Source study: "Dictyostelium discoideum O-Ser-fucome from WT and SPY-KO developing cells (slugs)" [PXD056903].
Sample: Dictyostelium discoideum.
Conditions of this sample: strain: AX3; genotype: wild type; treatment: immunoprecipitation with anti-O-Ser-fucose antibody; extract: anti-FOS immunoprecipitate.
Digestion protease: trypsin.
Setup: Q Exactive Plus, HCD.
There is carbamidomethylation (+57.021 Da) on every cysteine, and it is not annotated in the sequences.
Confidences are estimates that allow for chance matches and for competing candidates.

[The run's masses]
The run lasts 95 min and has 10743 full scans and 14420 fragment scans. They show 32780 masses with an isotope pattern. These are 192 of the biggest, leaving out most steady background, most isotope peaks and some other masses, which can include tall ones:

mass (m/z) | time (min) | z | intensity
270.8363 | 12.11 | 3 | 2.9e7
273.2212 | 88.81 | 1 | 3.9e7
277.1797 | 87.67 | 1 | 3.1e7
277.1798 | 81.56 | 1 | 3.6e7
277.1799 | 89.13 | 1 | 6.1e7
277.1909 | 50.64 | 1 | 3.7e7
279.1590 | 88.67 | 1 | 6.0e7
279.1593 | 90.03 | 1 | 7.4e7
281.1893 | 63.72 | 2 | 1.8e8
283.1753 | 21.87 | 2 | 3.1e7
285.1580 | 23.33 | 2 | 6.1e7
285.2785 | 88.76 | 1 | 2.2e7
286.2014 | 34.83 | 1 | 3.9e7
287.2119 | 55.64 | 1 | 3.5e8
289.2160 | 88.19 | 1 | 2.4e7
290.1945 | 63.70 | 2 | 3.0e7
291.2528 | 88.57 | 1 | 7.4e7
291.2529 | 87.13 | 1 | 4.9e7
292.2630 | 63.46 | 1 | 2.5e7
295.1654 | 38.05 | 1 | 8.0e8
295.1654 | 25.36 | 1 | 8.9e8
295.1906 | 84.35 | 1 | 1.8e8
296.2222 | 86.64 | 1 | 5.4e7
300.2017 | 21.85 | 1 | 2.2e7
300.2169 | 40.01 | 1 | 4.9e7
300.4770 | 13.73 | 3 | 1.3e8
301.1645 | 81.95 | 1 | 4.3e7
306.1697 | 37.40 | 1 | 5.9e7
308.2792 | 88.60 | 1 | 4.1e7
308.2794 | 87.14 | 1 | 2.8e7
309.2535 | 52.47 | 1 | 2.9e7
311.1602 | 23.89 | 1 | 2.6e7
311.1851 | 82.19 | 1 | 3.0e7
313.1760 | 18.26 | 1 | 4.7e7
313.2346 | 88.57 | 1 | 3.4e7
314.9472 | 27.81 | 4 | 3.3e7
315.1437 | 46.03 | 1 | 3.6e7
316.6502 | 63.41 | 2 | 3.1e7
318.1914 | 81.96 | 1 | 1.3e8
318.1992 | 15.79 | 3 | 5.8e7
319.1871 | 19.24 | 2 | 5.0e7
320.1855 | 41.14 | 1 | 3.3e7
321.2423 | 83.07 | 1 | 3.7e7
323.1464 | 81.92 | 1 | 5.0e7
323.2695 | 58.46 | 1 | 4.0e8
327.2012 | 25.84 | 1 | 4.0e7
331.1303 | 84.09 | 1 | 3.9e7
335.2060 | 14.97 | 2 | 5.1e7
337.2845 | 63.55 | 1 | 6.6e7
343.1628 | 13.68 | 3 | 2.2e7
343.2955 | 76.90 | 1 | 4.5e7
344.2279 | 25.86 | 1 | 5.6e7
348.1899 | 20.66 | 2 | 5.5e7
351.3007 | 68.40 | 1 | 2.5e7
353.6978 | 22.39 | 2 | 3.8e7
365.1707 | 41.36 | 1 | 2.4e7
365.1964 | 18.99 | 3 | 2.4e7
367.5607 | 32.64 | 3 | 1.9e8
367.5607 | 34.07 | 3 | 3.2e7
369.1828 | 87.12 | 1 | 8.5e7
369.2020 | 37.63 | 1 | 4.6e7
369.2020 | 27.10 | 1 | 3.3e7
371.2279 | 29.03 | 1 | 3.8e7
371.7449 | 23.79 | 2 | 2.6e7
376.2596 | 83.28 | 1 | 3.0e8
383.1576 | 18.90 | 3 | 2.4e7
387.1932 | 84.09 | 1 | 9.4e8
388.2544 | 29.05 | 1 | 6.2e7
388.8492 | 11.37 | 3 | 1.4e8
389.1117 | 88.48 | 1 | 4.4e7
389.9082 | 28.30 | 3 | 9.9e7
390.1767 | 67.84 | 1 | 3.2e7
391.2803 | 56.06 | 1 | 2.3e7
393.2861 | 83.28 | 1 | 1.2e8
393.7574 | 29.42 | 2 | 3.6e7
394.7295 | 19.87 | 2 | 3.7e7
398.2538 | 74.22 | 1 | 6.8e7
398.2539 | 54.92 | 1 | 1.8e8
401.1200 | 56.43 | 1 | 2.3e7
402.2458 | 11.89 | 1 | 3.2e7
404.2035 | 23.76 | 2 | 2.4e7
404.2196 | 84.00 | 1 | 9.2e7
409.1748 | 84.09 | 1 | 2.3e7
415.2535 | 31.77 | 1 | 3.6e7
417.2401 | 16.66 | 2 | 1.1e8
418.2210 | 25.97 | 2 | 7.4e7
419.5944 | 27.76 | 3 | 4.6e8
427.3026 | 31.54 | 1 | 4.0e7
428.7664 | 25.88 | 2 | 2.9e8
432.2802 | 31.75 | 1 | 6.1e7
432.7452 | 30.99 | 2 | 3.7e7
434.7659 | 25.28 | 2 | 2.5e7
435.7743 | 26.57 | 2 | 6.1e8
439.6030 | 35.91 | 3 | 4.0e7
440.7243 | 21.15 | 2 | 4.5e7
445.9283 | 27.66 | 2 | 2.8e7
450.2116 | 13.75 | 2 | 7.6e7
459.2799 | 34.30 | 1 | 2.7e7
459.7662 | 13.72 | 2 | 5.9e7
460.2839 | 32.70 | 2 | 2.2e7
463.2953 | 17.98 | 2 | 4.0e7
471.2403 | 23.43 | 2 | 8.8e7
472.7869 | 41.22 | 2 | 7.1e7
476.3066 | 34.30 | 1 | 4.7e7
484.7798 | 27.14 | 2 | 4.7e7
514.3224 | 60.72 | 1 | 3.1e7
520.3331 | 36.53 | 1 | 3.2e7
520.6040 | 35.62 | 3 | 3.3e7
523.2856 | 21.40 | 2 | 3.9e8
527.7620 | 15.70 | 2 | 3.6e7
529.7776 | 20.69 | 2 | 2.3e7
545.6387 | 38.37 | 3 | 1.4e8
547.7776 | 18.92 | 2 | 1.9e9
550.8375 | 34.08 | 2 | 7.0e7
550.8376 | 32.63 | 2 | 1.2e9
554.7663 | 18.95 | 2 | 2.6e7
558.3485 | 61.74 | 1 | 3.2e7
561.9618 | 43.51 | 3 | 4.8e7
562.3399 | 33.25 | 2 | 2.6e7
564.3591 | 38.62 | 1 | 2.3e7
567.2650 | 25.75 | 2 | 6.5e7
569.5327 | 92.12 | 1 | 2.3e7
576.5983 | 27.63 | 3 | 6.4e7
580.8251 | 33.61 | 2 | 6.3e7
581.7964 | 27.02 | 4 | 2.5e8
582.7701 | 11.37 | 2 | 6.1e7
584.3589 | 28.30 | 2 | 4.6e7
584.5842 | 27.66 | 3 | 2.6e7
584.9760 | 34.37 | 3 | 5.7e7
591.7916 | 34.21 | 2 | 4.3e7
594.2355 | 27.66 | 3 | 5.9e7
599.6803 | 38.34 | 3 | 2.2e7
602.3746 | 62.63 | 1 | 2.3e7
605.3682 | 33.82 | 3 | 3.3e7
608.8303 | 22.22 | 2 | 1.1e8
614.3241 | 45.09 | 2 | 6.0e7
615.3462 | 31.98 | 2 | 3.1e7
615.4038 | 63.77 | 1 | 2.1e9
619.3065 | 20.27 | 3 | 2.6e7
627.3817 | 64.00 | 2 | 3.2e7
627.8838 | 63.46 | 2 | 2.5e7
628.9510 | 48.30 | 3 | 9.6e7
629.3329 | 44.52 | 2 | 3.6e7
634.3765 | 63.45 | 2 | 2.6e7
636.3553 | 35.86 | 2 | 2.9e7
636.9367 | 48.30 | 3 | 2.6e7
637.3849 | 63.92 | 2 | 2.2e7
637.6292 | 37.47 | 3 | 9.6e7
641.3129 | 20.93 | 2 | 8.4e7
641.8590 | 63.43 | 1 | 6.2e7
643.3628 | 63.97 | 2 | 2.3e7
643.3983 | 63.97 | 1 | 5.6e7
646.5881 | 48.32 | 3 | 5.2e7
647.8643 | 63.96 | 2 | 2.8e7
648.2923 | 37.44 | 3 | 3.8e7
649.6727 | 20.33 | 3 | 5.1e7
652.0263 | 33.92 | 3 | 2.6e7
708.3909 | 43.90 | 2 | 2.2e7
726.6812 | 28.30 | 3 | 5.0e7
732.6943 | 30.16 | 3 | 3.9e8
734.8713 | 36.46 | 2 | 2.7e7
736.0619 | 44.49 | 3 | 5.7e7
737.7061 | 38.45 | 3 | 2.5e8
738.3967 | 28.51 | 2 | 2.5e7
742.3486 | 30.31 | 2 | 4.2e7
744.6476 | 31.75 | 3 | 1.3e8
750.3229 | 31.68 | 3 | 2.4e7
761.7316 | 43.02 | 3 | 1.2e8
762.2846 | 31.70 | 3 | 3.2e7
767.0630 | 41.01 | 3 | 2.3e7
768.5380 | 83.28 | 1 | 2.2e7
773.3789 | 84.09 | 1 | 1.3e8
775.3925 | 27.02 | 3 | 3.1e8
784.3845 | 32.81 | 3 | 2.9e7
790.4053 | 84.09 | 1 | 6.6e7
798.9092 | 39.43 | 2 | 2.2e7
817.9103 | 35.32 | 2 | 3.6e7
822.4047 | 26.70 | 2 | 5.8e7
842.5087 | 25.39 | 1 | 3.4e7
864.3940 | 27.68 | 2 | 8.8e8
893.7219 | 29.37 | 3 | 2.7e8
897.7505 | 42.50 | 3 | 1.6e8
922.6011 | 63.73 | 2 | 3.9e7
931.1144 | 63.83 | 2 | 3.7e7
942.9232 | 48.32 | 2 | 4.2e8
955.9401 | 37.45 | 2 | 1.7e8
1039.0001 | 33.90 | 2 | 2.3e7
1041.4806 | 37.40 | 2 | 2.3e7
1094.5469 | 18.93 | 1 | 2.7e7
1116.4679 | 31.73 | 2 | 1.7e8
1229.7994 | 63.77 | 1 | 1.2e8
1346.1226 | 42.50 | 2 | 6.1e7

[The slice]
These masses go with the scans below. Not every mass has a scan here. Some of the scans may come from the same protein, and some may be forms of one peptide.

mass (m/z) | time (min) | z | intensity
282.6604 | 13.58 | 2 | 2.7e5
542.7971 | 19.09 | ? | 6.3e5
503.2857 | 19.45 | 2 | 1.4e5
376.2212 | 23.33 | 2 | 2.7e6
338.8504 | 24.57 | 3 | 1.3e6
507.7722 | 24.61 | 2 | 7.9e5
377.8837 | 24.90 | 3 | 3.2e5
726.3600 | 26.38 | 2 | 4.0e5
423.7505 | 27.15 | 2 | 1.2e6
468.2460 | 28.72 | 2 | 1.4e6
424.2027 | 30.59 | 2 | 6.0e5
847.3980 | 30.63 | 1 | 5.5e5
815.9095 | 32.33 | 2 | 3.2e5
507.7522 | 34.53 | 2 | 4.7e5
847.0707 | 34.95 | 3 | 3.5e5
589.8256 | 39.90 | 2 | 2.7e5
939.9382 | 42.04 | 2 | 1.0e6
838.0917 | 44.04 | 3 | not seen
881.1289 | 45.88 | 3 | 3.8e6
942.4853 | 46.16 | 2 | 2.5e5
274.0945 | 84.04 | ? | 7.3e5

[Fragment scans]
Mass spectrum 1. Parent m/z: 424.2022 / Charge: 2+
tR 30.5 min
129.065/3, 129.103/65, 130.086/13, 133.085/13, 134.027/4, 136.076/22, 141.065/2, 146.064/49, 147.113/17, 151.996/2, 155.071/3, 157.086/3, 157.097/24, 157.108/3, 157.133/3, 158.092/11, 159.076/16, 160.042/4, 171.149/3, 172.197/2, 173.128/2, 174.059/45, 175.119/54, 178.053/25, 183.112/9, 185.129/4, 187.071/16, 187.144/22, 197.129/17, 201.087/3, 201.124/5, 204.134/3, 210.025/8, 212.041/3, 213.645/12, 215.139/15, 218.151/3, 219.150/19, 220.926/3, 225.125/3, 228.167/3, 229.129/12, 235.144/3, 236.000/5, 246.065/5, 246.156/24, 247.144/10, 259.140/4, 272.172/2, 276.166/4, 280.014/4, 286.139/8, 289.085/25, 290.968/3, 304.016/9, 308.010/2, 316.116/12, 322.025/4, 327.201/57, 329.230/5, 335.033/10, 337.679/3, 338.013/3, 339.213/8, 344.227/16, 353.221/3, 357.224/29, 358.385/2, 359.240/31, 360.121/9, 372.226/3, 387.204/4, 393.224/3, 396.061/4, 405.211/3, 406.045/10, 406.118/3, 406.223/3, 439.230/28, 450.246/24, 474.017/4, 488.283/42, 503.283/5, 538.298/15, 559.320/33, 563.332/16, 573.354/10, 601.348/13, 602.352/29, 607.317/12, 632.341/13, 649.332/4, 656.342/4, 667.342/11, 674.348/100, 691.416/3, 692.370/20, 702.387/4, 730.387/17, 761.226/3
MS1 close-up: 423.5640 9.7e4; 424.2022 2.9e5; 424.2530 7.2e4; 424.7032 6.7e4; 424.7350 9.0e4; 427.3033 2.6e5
Peak identities: 175.119 -> y1, 246.156 -> y2, 359.240 -> y3, 488.283 -> y4, 559.320 -> y5, 674.348 -> y6, 337.679 -> y6(2+), 174.059 -> b1, 289.085 -> b2, 360.121 -> b3, 157.108 -> y1-H2O, 158.092 -> y1-NH3, 229.129 -> y2-NH3, 656.342 -> y6-H2O, 146.064 -> a1, 316.116 -> int DAE
Proposed peptide: [+42.0106]-MDAEIAR (almost certain, 99%)

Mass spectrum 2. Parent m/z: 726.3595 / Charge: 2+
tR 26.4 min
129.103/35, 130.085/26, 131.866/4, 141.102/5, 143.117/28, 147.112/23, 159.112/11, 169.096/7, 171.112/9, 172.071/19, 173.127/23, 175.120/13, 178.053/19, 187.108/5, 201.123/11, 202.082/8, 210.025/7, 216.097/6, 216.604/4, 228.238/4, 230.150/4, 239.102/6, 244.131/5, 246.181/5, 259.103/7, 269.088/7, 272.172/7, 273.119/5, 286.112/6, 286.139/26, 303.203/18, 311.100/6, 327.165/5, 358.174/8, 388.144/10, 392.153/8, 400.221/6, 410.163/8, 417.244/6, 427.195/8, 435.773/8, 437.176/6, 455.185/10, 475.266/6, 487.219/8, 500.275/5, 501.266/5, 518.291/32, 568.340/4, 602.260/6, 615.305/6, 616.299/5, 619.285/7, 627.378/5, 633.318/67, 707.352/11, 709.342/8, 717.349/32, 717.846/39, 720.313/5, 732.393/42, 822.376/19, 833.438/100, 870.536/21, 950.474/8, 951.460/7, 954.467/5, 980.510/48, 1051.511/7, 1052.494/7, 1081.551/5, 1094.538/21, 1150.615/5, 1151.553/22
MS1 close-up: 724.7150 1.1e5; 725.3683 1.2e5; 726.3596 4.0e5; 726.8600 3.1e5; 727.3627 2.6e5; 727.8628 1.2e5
Peak identities: 147.112 -> y1, 246.181 -> y2, 303.203 -> y3, 417.244 -> y4, 518.291 -> y5, 633.318 -> y6, 732.393 -> y7, 833.438 -> y8, 980.510 -> y9, 1094.538 -> y10, 1151.553 -> y11, 187.108 -> b2, 358.174 -> b4, 619.285 -> b6, 129.103 -> y1-H2O, 130.085 -> y1-NH3, 400.221 -> y4-NH3, 500.275 -> y5-H2O, 501.266 -> y5-NH3, 615.305 -> y6-H2O, 616.299 -> y6-NH3, 169.096 -> b2-H2O, 455.185 -> b5-NH3, 602.260 -> b6-NH3, 159.112 -> a2, 717.349 -> parent-H2O(2+), 717.846 -> parent-NH3(2+), 172.071 -> int NG, 173.127 -> int TV-CO, 201.123 -> int TV, 202.082 -> int SN, 216.097 -> int TN, 259.103 -> int SNG, 273.119 -> int TNG, 388.144 -> int DTNG
Proposed peptide: VSNGNFTVDTNGVK (almost certain, 99%)

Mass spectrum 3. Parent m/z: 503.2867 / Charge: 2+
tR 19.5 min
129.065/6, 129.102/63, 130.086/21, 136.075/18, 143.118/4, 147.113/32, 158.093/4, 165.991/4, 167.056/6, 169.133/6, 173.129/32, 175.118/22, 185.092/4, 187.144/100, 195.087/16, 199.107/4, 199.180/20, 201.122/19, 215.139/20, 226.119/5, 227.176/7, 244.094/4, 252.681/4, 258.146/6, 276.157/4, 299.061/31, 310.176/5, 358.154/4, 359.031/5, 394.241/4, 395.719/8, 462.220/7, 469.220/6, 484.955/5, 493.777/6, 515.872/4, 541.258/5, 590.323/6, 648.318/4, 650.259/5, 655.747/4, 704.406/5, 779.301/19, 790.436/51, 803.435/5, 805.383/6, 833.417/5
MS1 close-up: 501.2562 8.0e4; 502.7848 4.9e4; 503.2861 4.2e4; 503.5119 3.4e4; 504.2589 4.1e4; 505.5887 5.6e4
Peak identities: 147.113 -> y1, 276.157 -> y2, 462.220 -> y4, 790.436 -> y7, 395.719 -> y7(2+), 215.139 -> b2, 129.102 -> y1-H2O, 130.086 -> y1-NH3, 258.146 -> y2-H2O, 187.144 -> a2, 493.777 -> parent-H2O(2+), 173.129 -> int LS-CO, 201.122 -> int LS
Proposed peptide: TLSLKDAEK at M+1 (almost certain, 99%)

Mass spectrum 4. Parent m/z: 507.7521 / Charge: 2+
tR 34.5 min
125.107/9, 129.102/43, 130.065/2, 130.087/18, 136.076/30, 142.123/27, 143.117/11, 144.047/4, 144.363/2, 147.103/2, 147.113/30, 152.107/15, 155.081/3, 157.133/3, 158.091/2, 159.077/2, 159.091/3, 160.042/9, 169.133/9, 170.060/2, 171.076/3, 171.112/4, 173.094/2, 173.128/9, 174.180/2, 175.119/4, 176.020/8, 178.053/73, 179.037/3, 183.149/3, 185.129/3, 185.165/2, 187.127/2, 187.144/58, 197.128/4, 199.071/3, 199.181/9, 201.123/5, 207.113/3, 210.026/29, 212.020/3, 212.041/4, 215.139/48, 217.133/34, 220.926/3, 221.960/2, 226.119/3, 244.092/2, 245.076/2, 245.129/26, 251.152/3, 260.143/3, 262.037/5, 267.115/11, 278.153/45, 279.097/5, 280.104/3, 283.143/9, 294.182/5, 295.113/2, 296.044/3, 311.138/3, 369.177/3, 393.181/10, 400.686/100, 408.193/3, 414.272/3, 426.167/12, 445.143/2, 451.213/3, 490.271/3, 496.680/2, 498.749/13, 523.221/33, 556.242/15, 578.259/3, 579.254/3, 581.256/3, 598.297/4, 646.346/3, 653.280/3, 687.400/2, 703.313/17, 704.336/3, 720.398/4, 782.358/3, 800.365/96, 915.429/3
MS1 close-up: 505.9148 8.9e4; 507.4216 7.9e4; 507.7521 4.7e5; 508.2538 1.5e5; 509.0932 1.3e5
Peak identities: 147.113 -> y1, 278.153 -> y2, 393.181 -> y3, 556.242 -> y4, 703.313 -> y5, 800.365 -> y6, 400.686 -> y6(2+), 451.213 -> y7(2+), 215.139 -> b2, 129.102 -> y1-H2O, 130.087 -> y1-NH3, 260.143 -> y2-H2O, 782.358 -> y6-H2O, 197.128 -> b2-H2O, 294.182 -> b3-H2O, 187.144 -> a2, 498.749 -> parent-H2O(2+), 217.133 -> int PF-CO, 245.129 -> int PF, 279.097 -> int YD, 283.143 -> int FY-CO, 311.138 -> int FY, 408.193 -> int PFY, 426.167 -> int FYD, 523.221 -> int PFYD, 136.076 -> immonium Y
Proposed peptide: LTPFYDMK (almost certain, 99%)

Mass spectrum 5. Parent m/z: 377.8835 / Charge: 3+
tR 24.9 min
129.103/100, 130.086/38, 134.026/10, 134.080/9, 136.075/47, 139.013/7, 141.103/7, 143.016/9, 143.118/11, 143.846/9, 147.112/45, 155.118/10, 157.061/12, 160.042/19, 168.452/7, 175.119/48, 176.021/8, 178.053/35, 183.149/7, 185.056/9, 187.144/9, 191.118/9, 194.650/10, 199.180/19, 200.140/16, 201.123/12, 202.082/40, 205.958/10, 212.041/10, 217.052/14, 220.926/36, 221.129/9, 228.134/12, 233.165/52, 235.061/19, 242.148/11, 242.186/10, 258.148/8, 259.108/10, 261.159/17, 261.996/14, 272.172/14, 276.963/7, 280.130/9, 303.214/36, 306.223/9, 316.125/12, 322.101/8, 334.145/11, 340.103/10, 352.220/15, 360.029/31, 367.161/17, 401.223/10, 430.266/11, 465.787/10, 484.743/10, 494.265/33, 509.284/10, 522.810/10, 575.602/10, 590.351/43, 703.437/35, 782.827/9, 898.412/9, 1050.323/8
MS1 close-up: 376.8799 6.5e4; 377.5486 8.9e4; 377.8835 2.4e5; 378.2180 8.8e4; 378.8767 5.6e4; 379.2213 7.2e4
Peak identities: 147.112 -> y1, 194.650 -> y3(2+), 590.351 -> y5, 703.437 -> y6, 352.220 -> y6(2+), 465.787 -> y8(2+), 522.810 -> y9(2+), 202.082 -> b2, 316.125 -> b3, 129.103 -> y1-H2O, 130.086 -> y1-NH3, 185.056 -> b2-NH3
Proposed peptide: SNNILSDIKK (highly likely, 95%)

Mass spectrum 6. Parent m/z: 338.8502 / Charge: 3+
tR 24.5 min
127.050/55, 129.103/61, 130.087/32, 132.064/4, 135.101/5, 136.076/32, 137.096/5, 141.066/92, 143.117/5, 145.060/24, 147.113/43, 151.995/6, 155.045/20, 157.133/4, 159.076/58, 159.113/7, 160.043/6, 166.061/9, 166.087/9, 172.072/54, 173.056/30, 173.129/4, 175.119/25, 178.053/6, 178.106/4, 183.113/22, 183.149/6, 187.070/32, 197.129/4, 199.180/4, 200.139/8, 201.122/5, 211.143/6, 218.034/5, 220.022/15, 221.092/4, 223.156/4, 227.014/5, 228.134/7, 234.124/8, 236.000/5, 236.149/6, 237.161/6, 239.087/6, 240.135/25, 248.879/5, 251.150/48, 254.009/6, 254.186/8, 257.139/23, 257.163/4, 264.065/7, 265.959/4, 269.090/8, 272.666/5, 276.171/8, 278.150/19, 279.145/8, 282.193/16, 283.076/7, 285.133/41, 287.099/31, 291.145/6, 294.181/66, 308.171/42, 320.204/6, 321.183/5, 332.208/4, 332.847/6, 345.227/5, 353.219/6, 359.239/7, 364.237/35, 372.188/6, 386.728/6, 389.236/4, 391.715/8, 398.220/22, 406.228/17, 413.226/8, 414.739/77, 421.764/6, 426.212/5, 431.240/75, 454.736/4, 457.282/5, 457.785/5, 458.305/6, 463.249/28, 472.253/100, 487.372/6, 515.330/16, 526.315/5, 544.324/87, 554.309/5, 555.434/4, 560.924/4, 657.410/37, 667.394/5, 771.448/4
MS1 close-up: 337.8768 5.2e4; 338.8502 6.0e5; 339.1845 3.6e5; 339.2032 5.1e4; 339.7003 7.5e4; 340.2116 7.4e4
Peak identities: 147.113 -> y1, 294.181 -> y2, 431.240 -> y3, 544.324 -> y4, 272.666 -> y4(2+), 657.410 -> y5, 771.448 -> y6, 414.739 -> y7(2+), 472.253 -> y8(2+), 187.070 -> b2, 129.103 -> y1-H2O, 130.087 -> y1-NH3, 276.171 -> y2-H2O, 413.226 -> y3-H2O, 526.315 -> y4-H2O, 406.228 -> y7-NH3(2+), 463.249 -> y8-H2O(2+), 159.076 -> a2, 332.847 -> parent-H2O(3+), 287.099 -> int DGN, 364.237 -> int IIH, 398.220 -> int IHF
Proposed peptide: ADGNIIHFK (almost certain, 99%)

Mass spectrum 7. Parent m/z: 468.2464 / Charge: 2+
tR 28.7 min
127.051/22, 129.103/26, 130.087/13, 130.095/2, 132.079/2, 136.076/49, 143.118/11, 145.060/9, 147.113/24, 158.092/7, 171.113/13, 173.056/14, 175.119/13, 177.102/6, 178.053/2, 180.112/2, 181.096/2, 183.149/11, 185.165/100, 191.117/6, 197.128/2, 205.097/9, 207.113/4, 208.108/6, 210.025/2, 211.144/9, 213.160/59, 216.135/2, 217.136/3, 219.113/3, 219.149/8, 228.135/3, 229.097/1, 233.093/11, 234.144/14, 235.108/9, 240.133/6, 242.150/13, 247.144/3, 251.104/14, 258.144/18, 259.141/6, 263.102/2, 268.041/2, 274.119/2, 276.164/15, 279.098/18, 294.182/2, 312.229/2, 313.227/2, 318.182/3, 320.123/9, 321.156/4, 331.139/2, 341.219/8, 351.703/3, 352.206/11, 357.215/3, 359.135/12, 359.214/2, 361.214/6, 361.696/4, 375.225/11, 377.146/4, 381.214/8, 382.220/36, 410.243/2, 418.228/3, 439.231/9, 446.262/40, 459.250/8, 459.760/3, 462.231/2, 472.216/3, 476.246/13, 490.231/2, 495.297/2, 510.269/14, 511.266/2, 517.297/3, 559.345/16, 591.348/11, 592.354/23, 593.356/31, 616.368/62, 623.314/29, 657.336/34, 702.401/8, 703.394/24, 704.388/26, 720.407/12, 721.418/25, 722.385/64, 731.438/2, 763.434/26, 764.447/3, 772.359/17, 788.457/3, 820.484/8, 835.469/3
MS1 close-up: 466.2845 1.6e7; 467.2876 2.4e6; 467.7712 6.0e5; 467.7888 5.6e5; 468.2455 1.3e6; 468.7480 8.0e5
Peak identities: 147.113 -> y1, 375.225 -> y3, 446.262 -> y4, 559.345 -> y5, 616.368 -> y6, 763.434 -> y7, 382.220 -> y7(2+), 173.056 -> b2, 320.123 -> b3, 377.146 -> b4, 490.231 -> b5, 129.103 -> y1-H2O, 130.087 -> y1-NH3, 258.144 -> y2-H2O, 357.215 -> y3-H2O, 359.135 -> b4-H2O, 472.216 -> b5-H2O, 145.060 -> a2, 242.150 -> int GIA, 318.182 -> int FGI, 341.219 -> int GIAV
Proposed peptide: GDFGIAVEK (almost certain, 99%)

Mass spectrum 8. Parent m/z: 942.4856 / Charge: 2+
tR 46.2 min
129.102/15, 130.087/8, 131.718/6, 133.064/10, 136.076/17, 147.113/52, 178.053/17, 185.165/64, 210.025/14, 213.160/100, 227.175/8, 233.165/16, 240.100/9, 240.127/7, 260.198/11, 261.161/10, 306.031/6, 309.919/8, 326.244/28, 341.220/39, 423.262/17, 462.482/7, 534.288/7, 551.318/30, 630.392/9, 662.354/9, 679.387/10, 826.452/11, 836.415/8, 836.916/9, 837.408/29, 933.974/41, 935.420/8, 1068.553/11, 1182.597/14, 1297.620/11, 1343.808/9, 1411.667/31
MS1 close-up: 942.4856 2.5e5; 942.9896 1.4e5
Peak identities: 147.113 -> y1, 260.198 -> y2, 423.262 -> y3, 551.318 -> y4, 679.387 -> y5, 826.452 -> y6, 1068.553 -> y8, 1182.597 -> y9, 1297.620 -> y10, 1411.667 -> y11, 836.415 -> y13(2+), 213.160 -> b2, 326.244 -> b3, 129.102 -> y1-H2O, 130.087 -> y1-NH3, 534.288 -> y4-NH3, 662.354 -> y5-NH3, 185.165 -> a2, 933.974 -> parent-NH3(2+), 227.175 -> int LL, 233.165 -> int LF-CO, 261.161 -> int LF, 136.076 -> immonium Y, 836.916 -> y13(2+) M+1
Proposed peptide: VLLFNDNNQFQQYIK (almost certain, 99%)

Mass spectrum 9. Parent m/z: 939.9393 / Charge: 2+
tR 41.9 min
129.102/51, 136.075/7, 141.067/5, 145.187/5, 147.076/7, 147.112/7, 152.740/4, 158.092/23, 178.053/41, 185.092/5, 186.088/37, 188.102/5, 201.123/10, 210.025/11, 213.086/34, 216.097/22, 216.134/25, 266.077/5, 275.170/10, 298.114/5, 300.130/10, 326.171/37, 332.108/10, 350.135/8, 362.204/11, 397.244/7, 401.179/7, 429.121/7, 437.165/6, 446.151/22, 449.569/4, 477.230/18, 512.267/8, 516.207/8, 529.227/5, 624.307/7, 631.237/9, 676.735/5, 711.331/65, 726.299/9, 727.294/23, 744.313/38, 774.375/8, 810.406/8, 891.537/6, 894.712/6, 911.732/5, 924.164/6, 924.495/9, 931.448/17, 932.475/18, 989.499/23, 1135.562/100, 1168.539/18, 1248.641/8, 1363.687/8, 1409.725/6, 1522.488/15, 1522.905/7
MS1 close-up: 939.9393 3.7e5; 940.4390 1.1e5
Peak identities: 147.076 -> y1, 275.170 -> y2, 362.204 -> y3, 477.230 -> y4, 624.307 -> y5, 711.331 -> y6, 810.406 -> y7, 1135.562 -> y10, 1248.641 -> y11, 1363.687 -> y12, 186.088 -> b2, 300.130 -> b3, 401.179 -> b4, 516.207 -> b5, 631.237 -> b6, 744.313 -> b7, 1168.539 -> b11, 726.299 -> b7-H2O, 727.294 -> b7-NH3, 158.092 -> a2, 185.092 -> int PD-CO, 188.102 -> int NT-CO, 213.086 -> int PD, 216.097 -> int NT, 216.134 -> int SK, 326.171 -> int DIP, 332.108 -> int TDD, 350.135 -> int SFD, 437.165 -> int SFDS, 446.151 -> int NTDD
Proposed peptide: NANTDDIPDLVSFDSKQ (almost certain, 99%)

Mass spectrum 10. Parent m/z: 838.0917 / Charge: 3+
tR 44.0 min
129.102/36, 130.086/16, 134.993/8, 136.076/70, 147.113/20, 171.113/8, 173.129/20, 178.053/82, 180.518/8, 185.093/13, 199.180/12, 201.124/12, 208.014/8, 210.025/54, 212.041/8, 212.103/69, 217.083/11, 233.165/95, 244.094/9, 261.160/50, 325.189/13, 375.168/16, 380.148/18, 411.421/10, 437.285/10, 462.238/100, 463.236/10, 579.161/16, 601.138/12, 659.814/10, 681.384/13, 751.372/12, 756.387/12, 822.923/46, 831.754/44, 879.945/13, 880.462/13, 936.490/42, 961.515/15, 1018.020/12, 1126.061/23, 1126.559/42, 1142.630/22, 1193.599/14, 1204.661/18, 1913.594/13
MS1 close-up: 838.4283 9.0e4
Peak identities: 147.113 -> y1, 462.238 -> y4, 1142.630 -> y10, 822.923 -> y14(2+), 879.945 -> y15(2+), 936.490 -> y16(2+), 1018.020 -> y17(2+), 1126.061 -> y19(2+), 261.160 -> b2, 129.102 -> y1-H2O, 130.086 -> y1-NH3, 233.165 -> a2, 831.754 -> parent-H2O(3+), 185.093 -> int PS, 212.103 -> int NP, 217.083 -> int TD, 325.189 -> int INP, 375.168 -> int PNY, 380.148 -> int TDY, 136.076 -> immonium Y, 1126.559 -> y19(2+) M+1
Proposed peptide: FLTDYINPNYQPNIIKDPSMK at M+1 (highly likely, 90%)

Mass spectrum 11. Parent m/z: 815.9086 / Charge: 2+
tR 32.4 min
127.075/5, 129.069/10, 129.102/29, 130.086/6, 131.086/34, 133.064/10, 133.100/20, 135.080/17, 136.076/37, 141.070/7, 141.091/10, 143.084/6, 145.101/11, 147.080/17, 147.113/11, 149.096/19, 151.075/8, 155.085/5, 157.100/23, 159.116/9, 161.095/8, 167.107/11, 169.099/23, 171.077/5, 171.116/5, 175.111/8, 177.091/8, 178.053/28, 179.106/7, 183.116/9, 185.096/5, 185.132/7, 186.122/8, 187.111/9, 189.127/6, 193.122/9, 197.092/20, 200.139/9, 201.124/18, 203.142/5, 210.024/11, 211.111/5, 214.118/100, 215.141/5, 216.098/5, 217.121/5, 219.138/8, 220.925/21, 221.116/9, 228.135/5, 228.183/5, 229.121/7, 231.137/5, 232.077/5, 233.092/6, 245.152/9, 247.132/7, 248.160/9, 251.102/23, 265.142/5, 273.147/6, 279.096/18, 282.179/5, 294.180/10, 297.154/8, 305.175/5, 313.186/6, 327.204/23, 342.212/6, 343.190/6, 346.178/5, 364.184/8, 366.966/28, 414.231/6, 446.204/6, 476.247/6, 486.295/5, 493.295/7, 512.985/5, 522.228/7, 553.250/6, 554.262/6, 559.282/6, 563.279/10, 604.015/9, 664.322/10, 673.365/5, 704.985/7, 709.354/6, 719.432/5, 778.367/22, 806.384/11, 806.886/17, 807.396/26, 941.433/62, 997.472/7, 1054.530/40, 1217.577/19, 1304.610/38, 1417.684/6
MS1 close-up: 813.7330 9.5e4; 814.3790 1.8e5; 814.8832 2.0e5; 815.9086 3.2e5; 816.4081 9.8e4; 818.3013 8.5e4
Peak identities: 147.113 -> y1, 248.160 -> y2, 476.247 -> y4, 563.279 -> y5, 664.322 -> y6, 778.367 -> y7, 941.433 -> y8, 1054.530 -> y9, 1217.577 -> y10, 1304.610 -> y11, 1417.684 -> y12, 709.354 -> y12(2+), 214.118 -> b2, 327.204 -> b3, 414.231 -> b4, 129.102 -> y1-H2O, 130.086 -> y1-NH3, 231.137 -> y2-NH3, 197.092 -> b2-NH3, 559.282 -> b5-H2O, 673.365 -> b6-NH3, 186.122 -> a2, 806.886 -> parent-H2O(2+), 807.396 -> parent-NH3(2+), 346.178 -> int ISY-H2O, 364.184 -> int ISY, 554.262 -> int YIYN, 136.076 -> immonium Y
Proposed peptide: VNISYIYNTSNNTK (almost certain, 99%)

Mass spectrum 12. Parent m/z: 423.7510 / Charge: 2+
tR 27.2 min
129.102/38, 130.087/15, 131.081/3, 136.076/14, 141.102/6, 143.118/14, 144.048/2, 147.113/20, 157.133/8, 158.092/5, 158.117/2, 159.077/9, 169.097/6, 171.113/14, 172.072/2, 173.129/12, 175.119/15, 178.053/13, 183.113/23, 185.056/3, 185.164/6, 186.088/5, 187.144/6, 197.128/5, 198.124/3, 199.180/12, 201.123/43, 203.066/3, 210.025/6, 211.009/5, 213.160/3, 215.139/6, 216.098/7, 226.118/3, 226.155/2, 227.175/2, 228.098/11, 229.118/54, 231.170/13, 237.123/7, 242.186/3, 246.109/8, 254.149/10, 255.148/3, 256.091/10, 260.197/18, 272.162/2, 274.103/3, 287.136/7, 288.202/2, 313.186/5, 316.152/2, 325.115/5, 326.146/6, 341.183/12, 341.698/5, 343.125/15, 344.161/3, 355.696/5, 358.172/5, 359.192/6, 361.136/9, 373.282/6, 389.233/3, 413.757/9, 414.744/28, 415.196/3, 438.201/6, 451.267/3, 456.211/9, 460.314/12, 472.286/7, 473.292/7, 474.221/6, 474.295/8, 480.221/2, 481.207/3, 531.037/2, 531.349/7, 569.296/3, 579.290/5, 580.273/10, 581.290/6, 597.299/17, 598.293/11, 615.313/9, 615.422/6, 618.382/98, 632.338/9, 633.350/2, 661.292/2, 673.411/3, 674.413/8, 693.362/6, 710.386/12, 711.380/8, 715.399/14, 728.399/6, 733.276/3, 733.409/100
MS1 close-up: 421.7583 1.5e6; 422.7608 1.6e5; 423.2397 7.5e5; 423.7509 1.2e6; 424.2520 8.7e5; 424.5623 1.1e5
Peak identities: 147.113 -> y1, 260.197 -> y2, 373.282 -> y3, 460.314 -> y4, 531.349 -> y5, 618.382 -> y6, 733.409 -> y7, 229.118 -> b2, 316.152 -> b3, 474.221 -> b5, 129.102 -> y1-H2O, 130.087 -> y1-NH3, 242.186 -> y2-H2O, 715.399 -> y7-H2O, 456.211 -> b5-H2O, 569.296 -> b6-H2O, 201.123 -> a2, 414.744 -> parent-H2O(2+), 131.081 -> int SA-CO, 159.077 -> int SA, 185.056 -> int DS-H2O, 199.180 -> int LL-CO, 203.066 -> int DS, 227.175 -> int LL, 228.098 -> int SAS-H2O, 246.109 -> int SAS, 254.149 -> int ASL-H2O, 256.091 -> int DSA-H2O, 272.162 -> int ASL, 274.103 -> int DSA, 359.192 -> int SASL, 361.136 -> int DSAS
Proposed peptide: IDSASLLK (almost certain, 99%)

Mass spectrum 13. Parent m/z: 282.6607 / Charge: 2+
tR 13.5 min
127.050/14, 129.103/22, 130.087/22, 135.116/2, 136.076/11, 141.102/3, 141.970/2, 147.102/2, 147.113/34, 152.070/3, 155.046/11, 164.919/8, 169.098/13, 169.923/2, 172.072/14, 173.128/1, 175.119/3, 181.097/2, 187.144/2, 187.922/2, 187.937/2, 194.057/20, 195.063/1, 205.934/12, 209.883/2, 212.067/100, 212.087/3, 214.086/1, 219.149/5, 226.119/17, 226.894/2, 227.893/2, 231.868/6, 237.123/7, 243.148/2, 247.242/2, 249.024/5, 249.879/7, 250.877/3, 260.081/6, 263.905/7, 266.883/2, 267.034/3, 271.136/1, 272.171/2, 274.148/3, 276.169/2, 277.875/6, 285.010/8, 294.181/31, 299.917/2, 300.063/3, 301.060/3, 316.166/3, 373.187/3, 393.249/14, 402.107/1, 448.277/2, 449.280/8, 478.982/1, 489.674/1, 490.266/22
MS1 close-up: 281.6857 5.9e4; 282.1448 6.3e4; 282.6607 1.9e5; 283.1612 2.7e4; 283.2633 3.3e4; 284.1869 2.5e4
Peak identities: no ion series assigned
Proposed peptide: unknown

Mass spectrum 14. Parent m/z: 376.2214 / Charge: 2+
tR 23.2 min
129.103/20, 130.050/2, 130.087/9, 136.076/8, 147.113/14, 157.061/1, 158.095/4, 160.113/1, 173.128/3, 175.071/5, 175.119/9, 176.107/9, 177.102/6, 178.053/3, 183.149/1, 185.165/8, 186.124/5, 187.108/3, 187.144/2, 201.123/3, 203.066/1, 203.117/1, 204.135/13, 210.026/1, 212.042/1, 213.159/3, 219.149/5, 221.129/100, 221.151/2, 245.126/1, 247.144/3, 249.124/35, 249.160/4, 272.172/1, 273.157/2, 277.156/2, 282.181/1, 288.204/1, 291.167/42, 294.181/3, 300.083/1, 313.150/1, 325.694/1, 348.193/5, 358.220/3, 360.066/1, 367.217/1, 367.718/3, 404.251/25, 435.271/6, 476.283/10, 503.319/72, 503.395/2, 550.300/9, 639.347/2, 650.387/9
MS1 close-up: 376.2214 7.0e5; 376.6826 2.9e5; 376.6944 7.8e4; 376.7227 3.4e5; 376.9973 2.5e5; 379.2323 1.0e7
Peak identities: 147.113 -> y1, 204.135 -> y2, 291.167 -> y3, 404.251 -> y4, 503.319 -> y5, 650.387 -> y6, 325.694 -> y6(2+), 249.124 -> b2, 348.193 -> b3, 129.103 -> y1-H2O, 130.087 -> y1-NH3, 186.124 -> y2-H2O, 187.108 -> y2-NH3, 273.157 -> y3-H2O, 221.129 -> a2, 367.217 -> parent-H2O(2+), 173.128 -> int IS-CO, 185.165 -> int VI-CO, 201.123 -> int IS, 213.159 -> int VI, 219.149 -> int FV-CO, 247.144 -> int FV
Proposed peptide: TFVISGK (almost certain, 99%)

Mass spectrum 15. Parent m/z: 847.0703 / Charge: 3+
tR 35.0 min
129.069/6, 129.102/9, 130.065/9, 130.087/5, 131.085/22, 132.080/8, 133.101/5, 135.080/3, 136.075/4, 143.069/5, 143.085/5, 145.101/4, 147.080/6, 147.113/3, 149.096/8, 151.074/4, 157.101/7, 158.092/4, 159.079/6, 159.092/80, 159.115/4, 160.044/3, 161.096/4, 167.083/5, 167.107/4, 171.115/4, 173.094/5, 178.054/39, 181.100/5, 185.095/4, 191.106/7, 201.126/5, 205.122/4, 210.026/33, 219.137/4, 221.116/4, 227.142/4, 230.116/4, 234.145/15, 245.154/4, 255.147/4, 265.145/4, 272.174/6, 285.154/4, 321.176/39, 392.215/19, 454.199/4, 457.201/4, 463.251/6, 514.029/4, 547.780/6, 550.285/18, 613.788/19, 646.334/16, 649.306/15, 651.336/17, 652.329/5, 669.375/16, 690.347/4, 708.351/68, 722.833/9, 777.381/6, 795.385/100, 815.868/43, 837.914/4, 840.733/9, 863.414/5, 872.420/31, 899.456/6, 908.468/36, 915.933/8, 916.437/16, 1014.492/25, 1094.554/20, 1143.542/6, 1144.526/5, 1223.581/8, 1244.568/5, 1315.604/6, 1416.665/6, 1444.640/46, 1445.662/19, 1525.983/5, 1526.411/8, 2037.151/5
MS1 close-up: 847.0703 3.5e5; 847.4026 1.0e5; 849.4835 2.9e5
Peak identities: 147.113 -> y1, 234.145 -> y2, 321.176 -> y3, 392.215 -> y4, 463.251 -> y5, 550.285 -> y6, 651.336 -> y7, 708.351 -> y8, 795.385 -> y9, 908.468 -> y10, 1094.554 -> y11, 547.780 -> y11(2+), 1223.581 -> y12, 285.154 -> b3, 669.375 -> b6, 899.456 -> b8, 1014.492 -> b9, 1143.542 -> b10, 1244.568 -> b11, 1315.604 -> b12, 1444.640 -> b13, 722.833 -> b13(2+), 815.868 -> b14(2+), 872.420 -> b15(2+), 915.933 -> b16(2+), 129.102 -> y1-H2O, 130.087 -> y1-NH3, 690.347 -> y8-H2O, 777.381 -> y9-H2O, 652.329 -> b6-NH3, 613.788 -> b11-H2O(2+), 649.306 -> b12-H2O(2+), 863.414 -> b15-H2O(2+), 1144.526 -> b22-NH3(2+), 158.092 -> a2, 1416.665 -> a13, 840.733 -> parent-H2O(3+), 173.094 -> int TA, 201.126 -> int LS, 230.116 -> int SAA, 159.092 -> immonium W, 916.437 -> b16(2+) M+1
Proposed peptide: NAVRVETEDETAEWLSGTSAASSK at M+1 (almost certain, 99%)

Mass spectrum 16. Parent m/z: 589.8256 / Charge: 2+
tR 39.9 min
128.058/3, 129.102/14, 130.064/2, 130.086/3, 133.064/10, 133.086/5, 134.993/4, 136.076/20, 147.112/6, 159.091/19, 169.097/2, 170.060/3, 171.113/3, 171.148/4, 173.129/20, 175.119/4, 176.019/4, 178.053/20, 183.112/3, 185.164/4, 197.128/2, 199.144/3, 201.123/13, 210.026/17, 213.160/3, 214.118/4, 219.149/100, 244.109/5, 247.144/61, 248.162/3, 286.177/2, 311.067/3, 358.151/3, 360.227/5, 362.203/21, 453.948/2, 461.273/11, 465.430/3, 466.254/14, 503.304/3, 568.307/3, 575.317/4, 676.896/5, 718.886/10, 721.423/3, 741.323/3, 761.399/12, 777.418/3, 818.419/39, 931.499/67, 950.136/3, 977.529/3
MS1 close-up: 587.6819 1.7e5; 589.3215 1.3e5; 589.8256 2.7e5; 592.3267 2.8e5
Peak identities: 147.112 -> y1, 248.162 -> y2, 362.203 -> y3, 461.273 -> y4, 575.317 -> y5, 761.399 -> y6, 818.419 -> y7, 931.499 -> y8, 466.254 -> y8(2+), 247.144 -> b2, 360.227 -> b3, 129.102 -> y1-H2O, 130.086 -> y1-NH3, 219.149 -> a2, 171.113 -> int LG, 185.164 -> int VL-CO, 213.160 -> int VL, 214.118 -> int NV, 244.109 -> int GW, 358.151 -> int GWN, 159.091 -> immonium W
Proposed peptide: FVLGWNVNTK at M+1 (almost certain, 99%)

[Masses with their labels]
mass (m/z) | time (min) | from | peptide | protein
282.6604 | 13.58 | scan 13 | no label | -
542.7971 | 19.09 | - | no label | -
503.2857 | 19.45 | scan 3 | TLSLKDAEK at M+1 | psmD8-1
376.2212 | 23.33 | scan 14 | TFVISGK | nacB
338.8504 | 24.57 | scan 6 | ADGNIIHFK | nacB
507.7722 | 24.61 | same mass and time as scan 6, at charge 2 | ADGNIIHFK | nacB
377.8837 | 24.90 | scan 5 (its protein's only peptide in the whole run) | SNNILSDIKK | Myb domain-containing protein (Q54YL9) (rests on one peptide)
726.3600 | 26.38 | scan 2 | VSNGNFTVDTNGVK | porA
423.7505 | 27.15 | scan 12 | IDSASLLK | porA
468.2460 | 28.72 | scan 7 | GDFGIAVEK | ssr1
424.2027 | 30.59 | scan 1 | [+42.0106]-MDAEIAR | nacB
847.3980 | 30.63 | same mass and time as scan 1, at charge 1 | [+42.0106]-MDAEIAR | nacB
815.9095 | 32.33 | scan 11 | VNISYIYNTSNNTK | porA
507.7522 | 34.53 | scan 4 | LTPFYDMK | argE
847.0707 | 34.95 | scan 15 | NAVRVETEDETAEWLSGTSAASSK at M+1 | ssr1
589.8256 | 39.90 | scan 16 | FVLGWNVNTK at M+1 | porA
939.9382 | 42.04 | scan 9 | NANTDDIPDLVSFDSKQ | nacB
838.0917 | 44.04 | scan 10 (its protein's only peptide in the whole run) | FLTDYINPNYQPNIIKDPSMK at M+1 | pyd3 (rests on one peptide)
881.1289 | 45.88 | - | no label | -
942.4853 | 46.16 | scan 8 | VLLFNDNNQFQQYIK | psmD8-1
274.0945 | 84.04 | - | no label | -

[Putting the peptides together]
- Scans 1, 6, 9 and 14: 4 peptides of Nascent polypeptide-associated complex subunit beta (nacB, Q54TR8). These scans cover residues 1-7, 66-74, 84-90 and 126-142 of its 142 residues.
- Scans 2, 11, 12 and 16: 4 peptides of Mitochondrial outer membrane protein porin (porA, Q01501). These scans cover residues 66-79, 220-227 and 236-259 of its 275 residues.
- Scans 3 and 8: 2 peptides of Probable 26S proteasome non-ATPase regulatory subunit 8 (psmD8-1, P02889). These scans cover residues 197-220 of its 263 residues.
- Scans 7 and 15: 2 peptides of Translocon-associated protein subunit alpha (ssr1, Q54R45). These scans cover residues 98-106 and 201-224 of its 236 residues.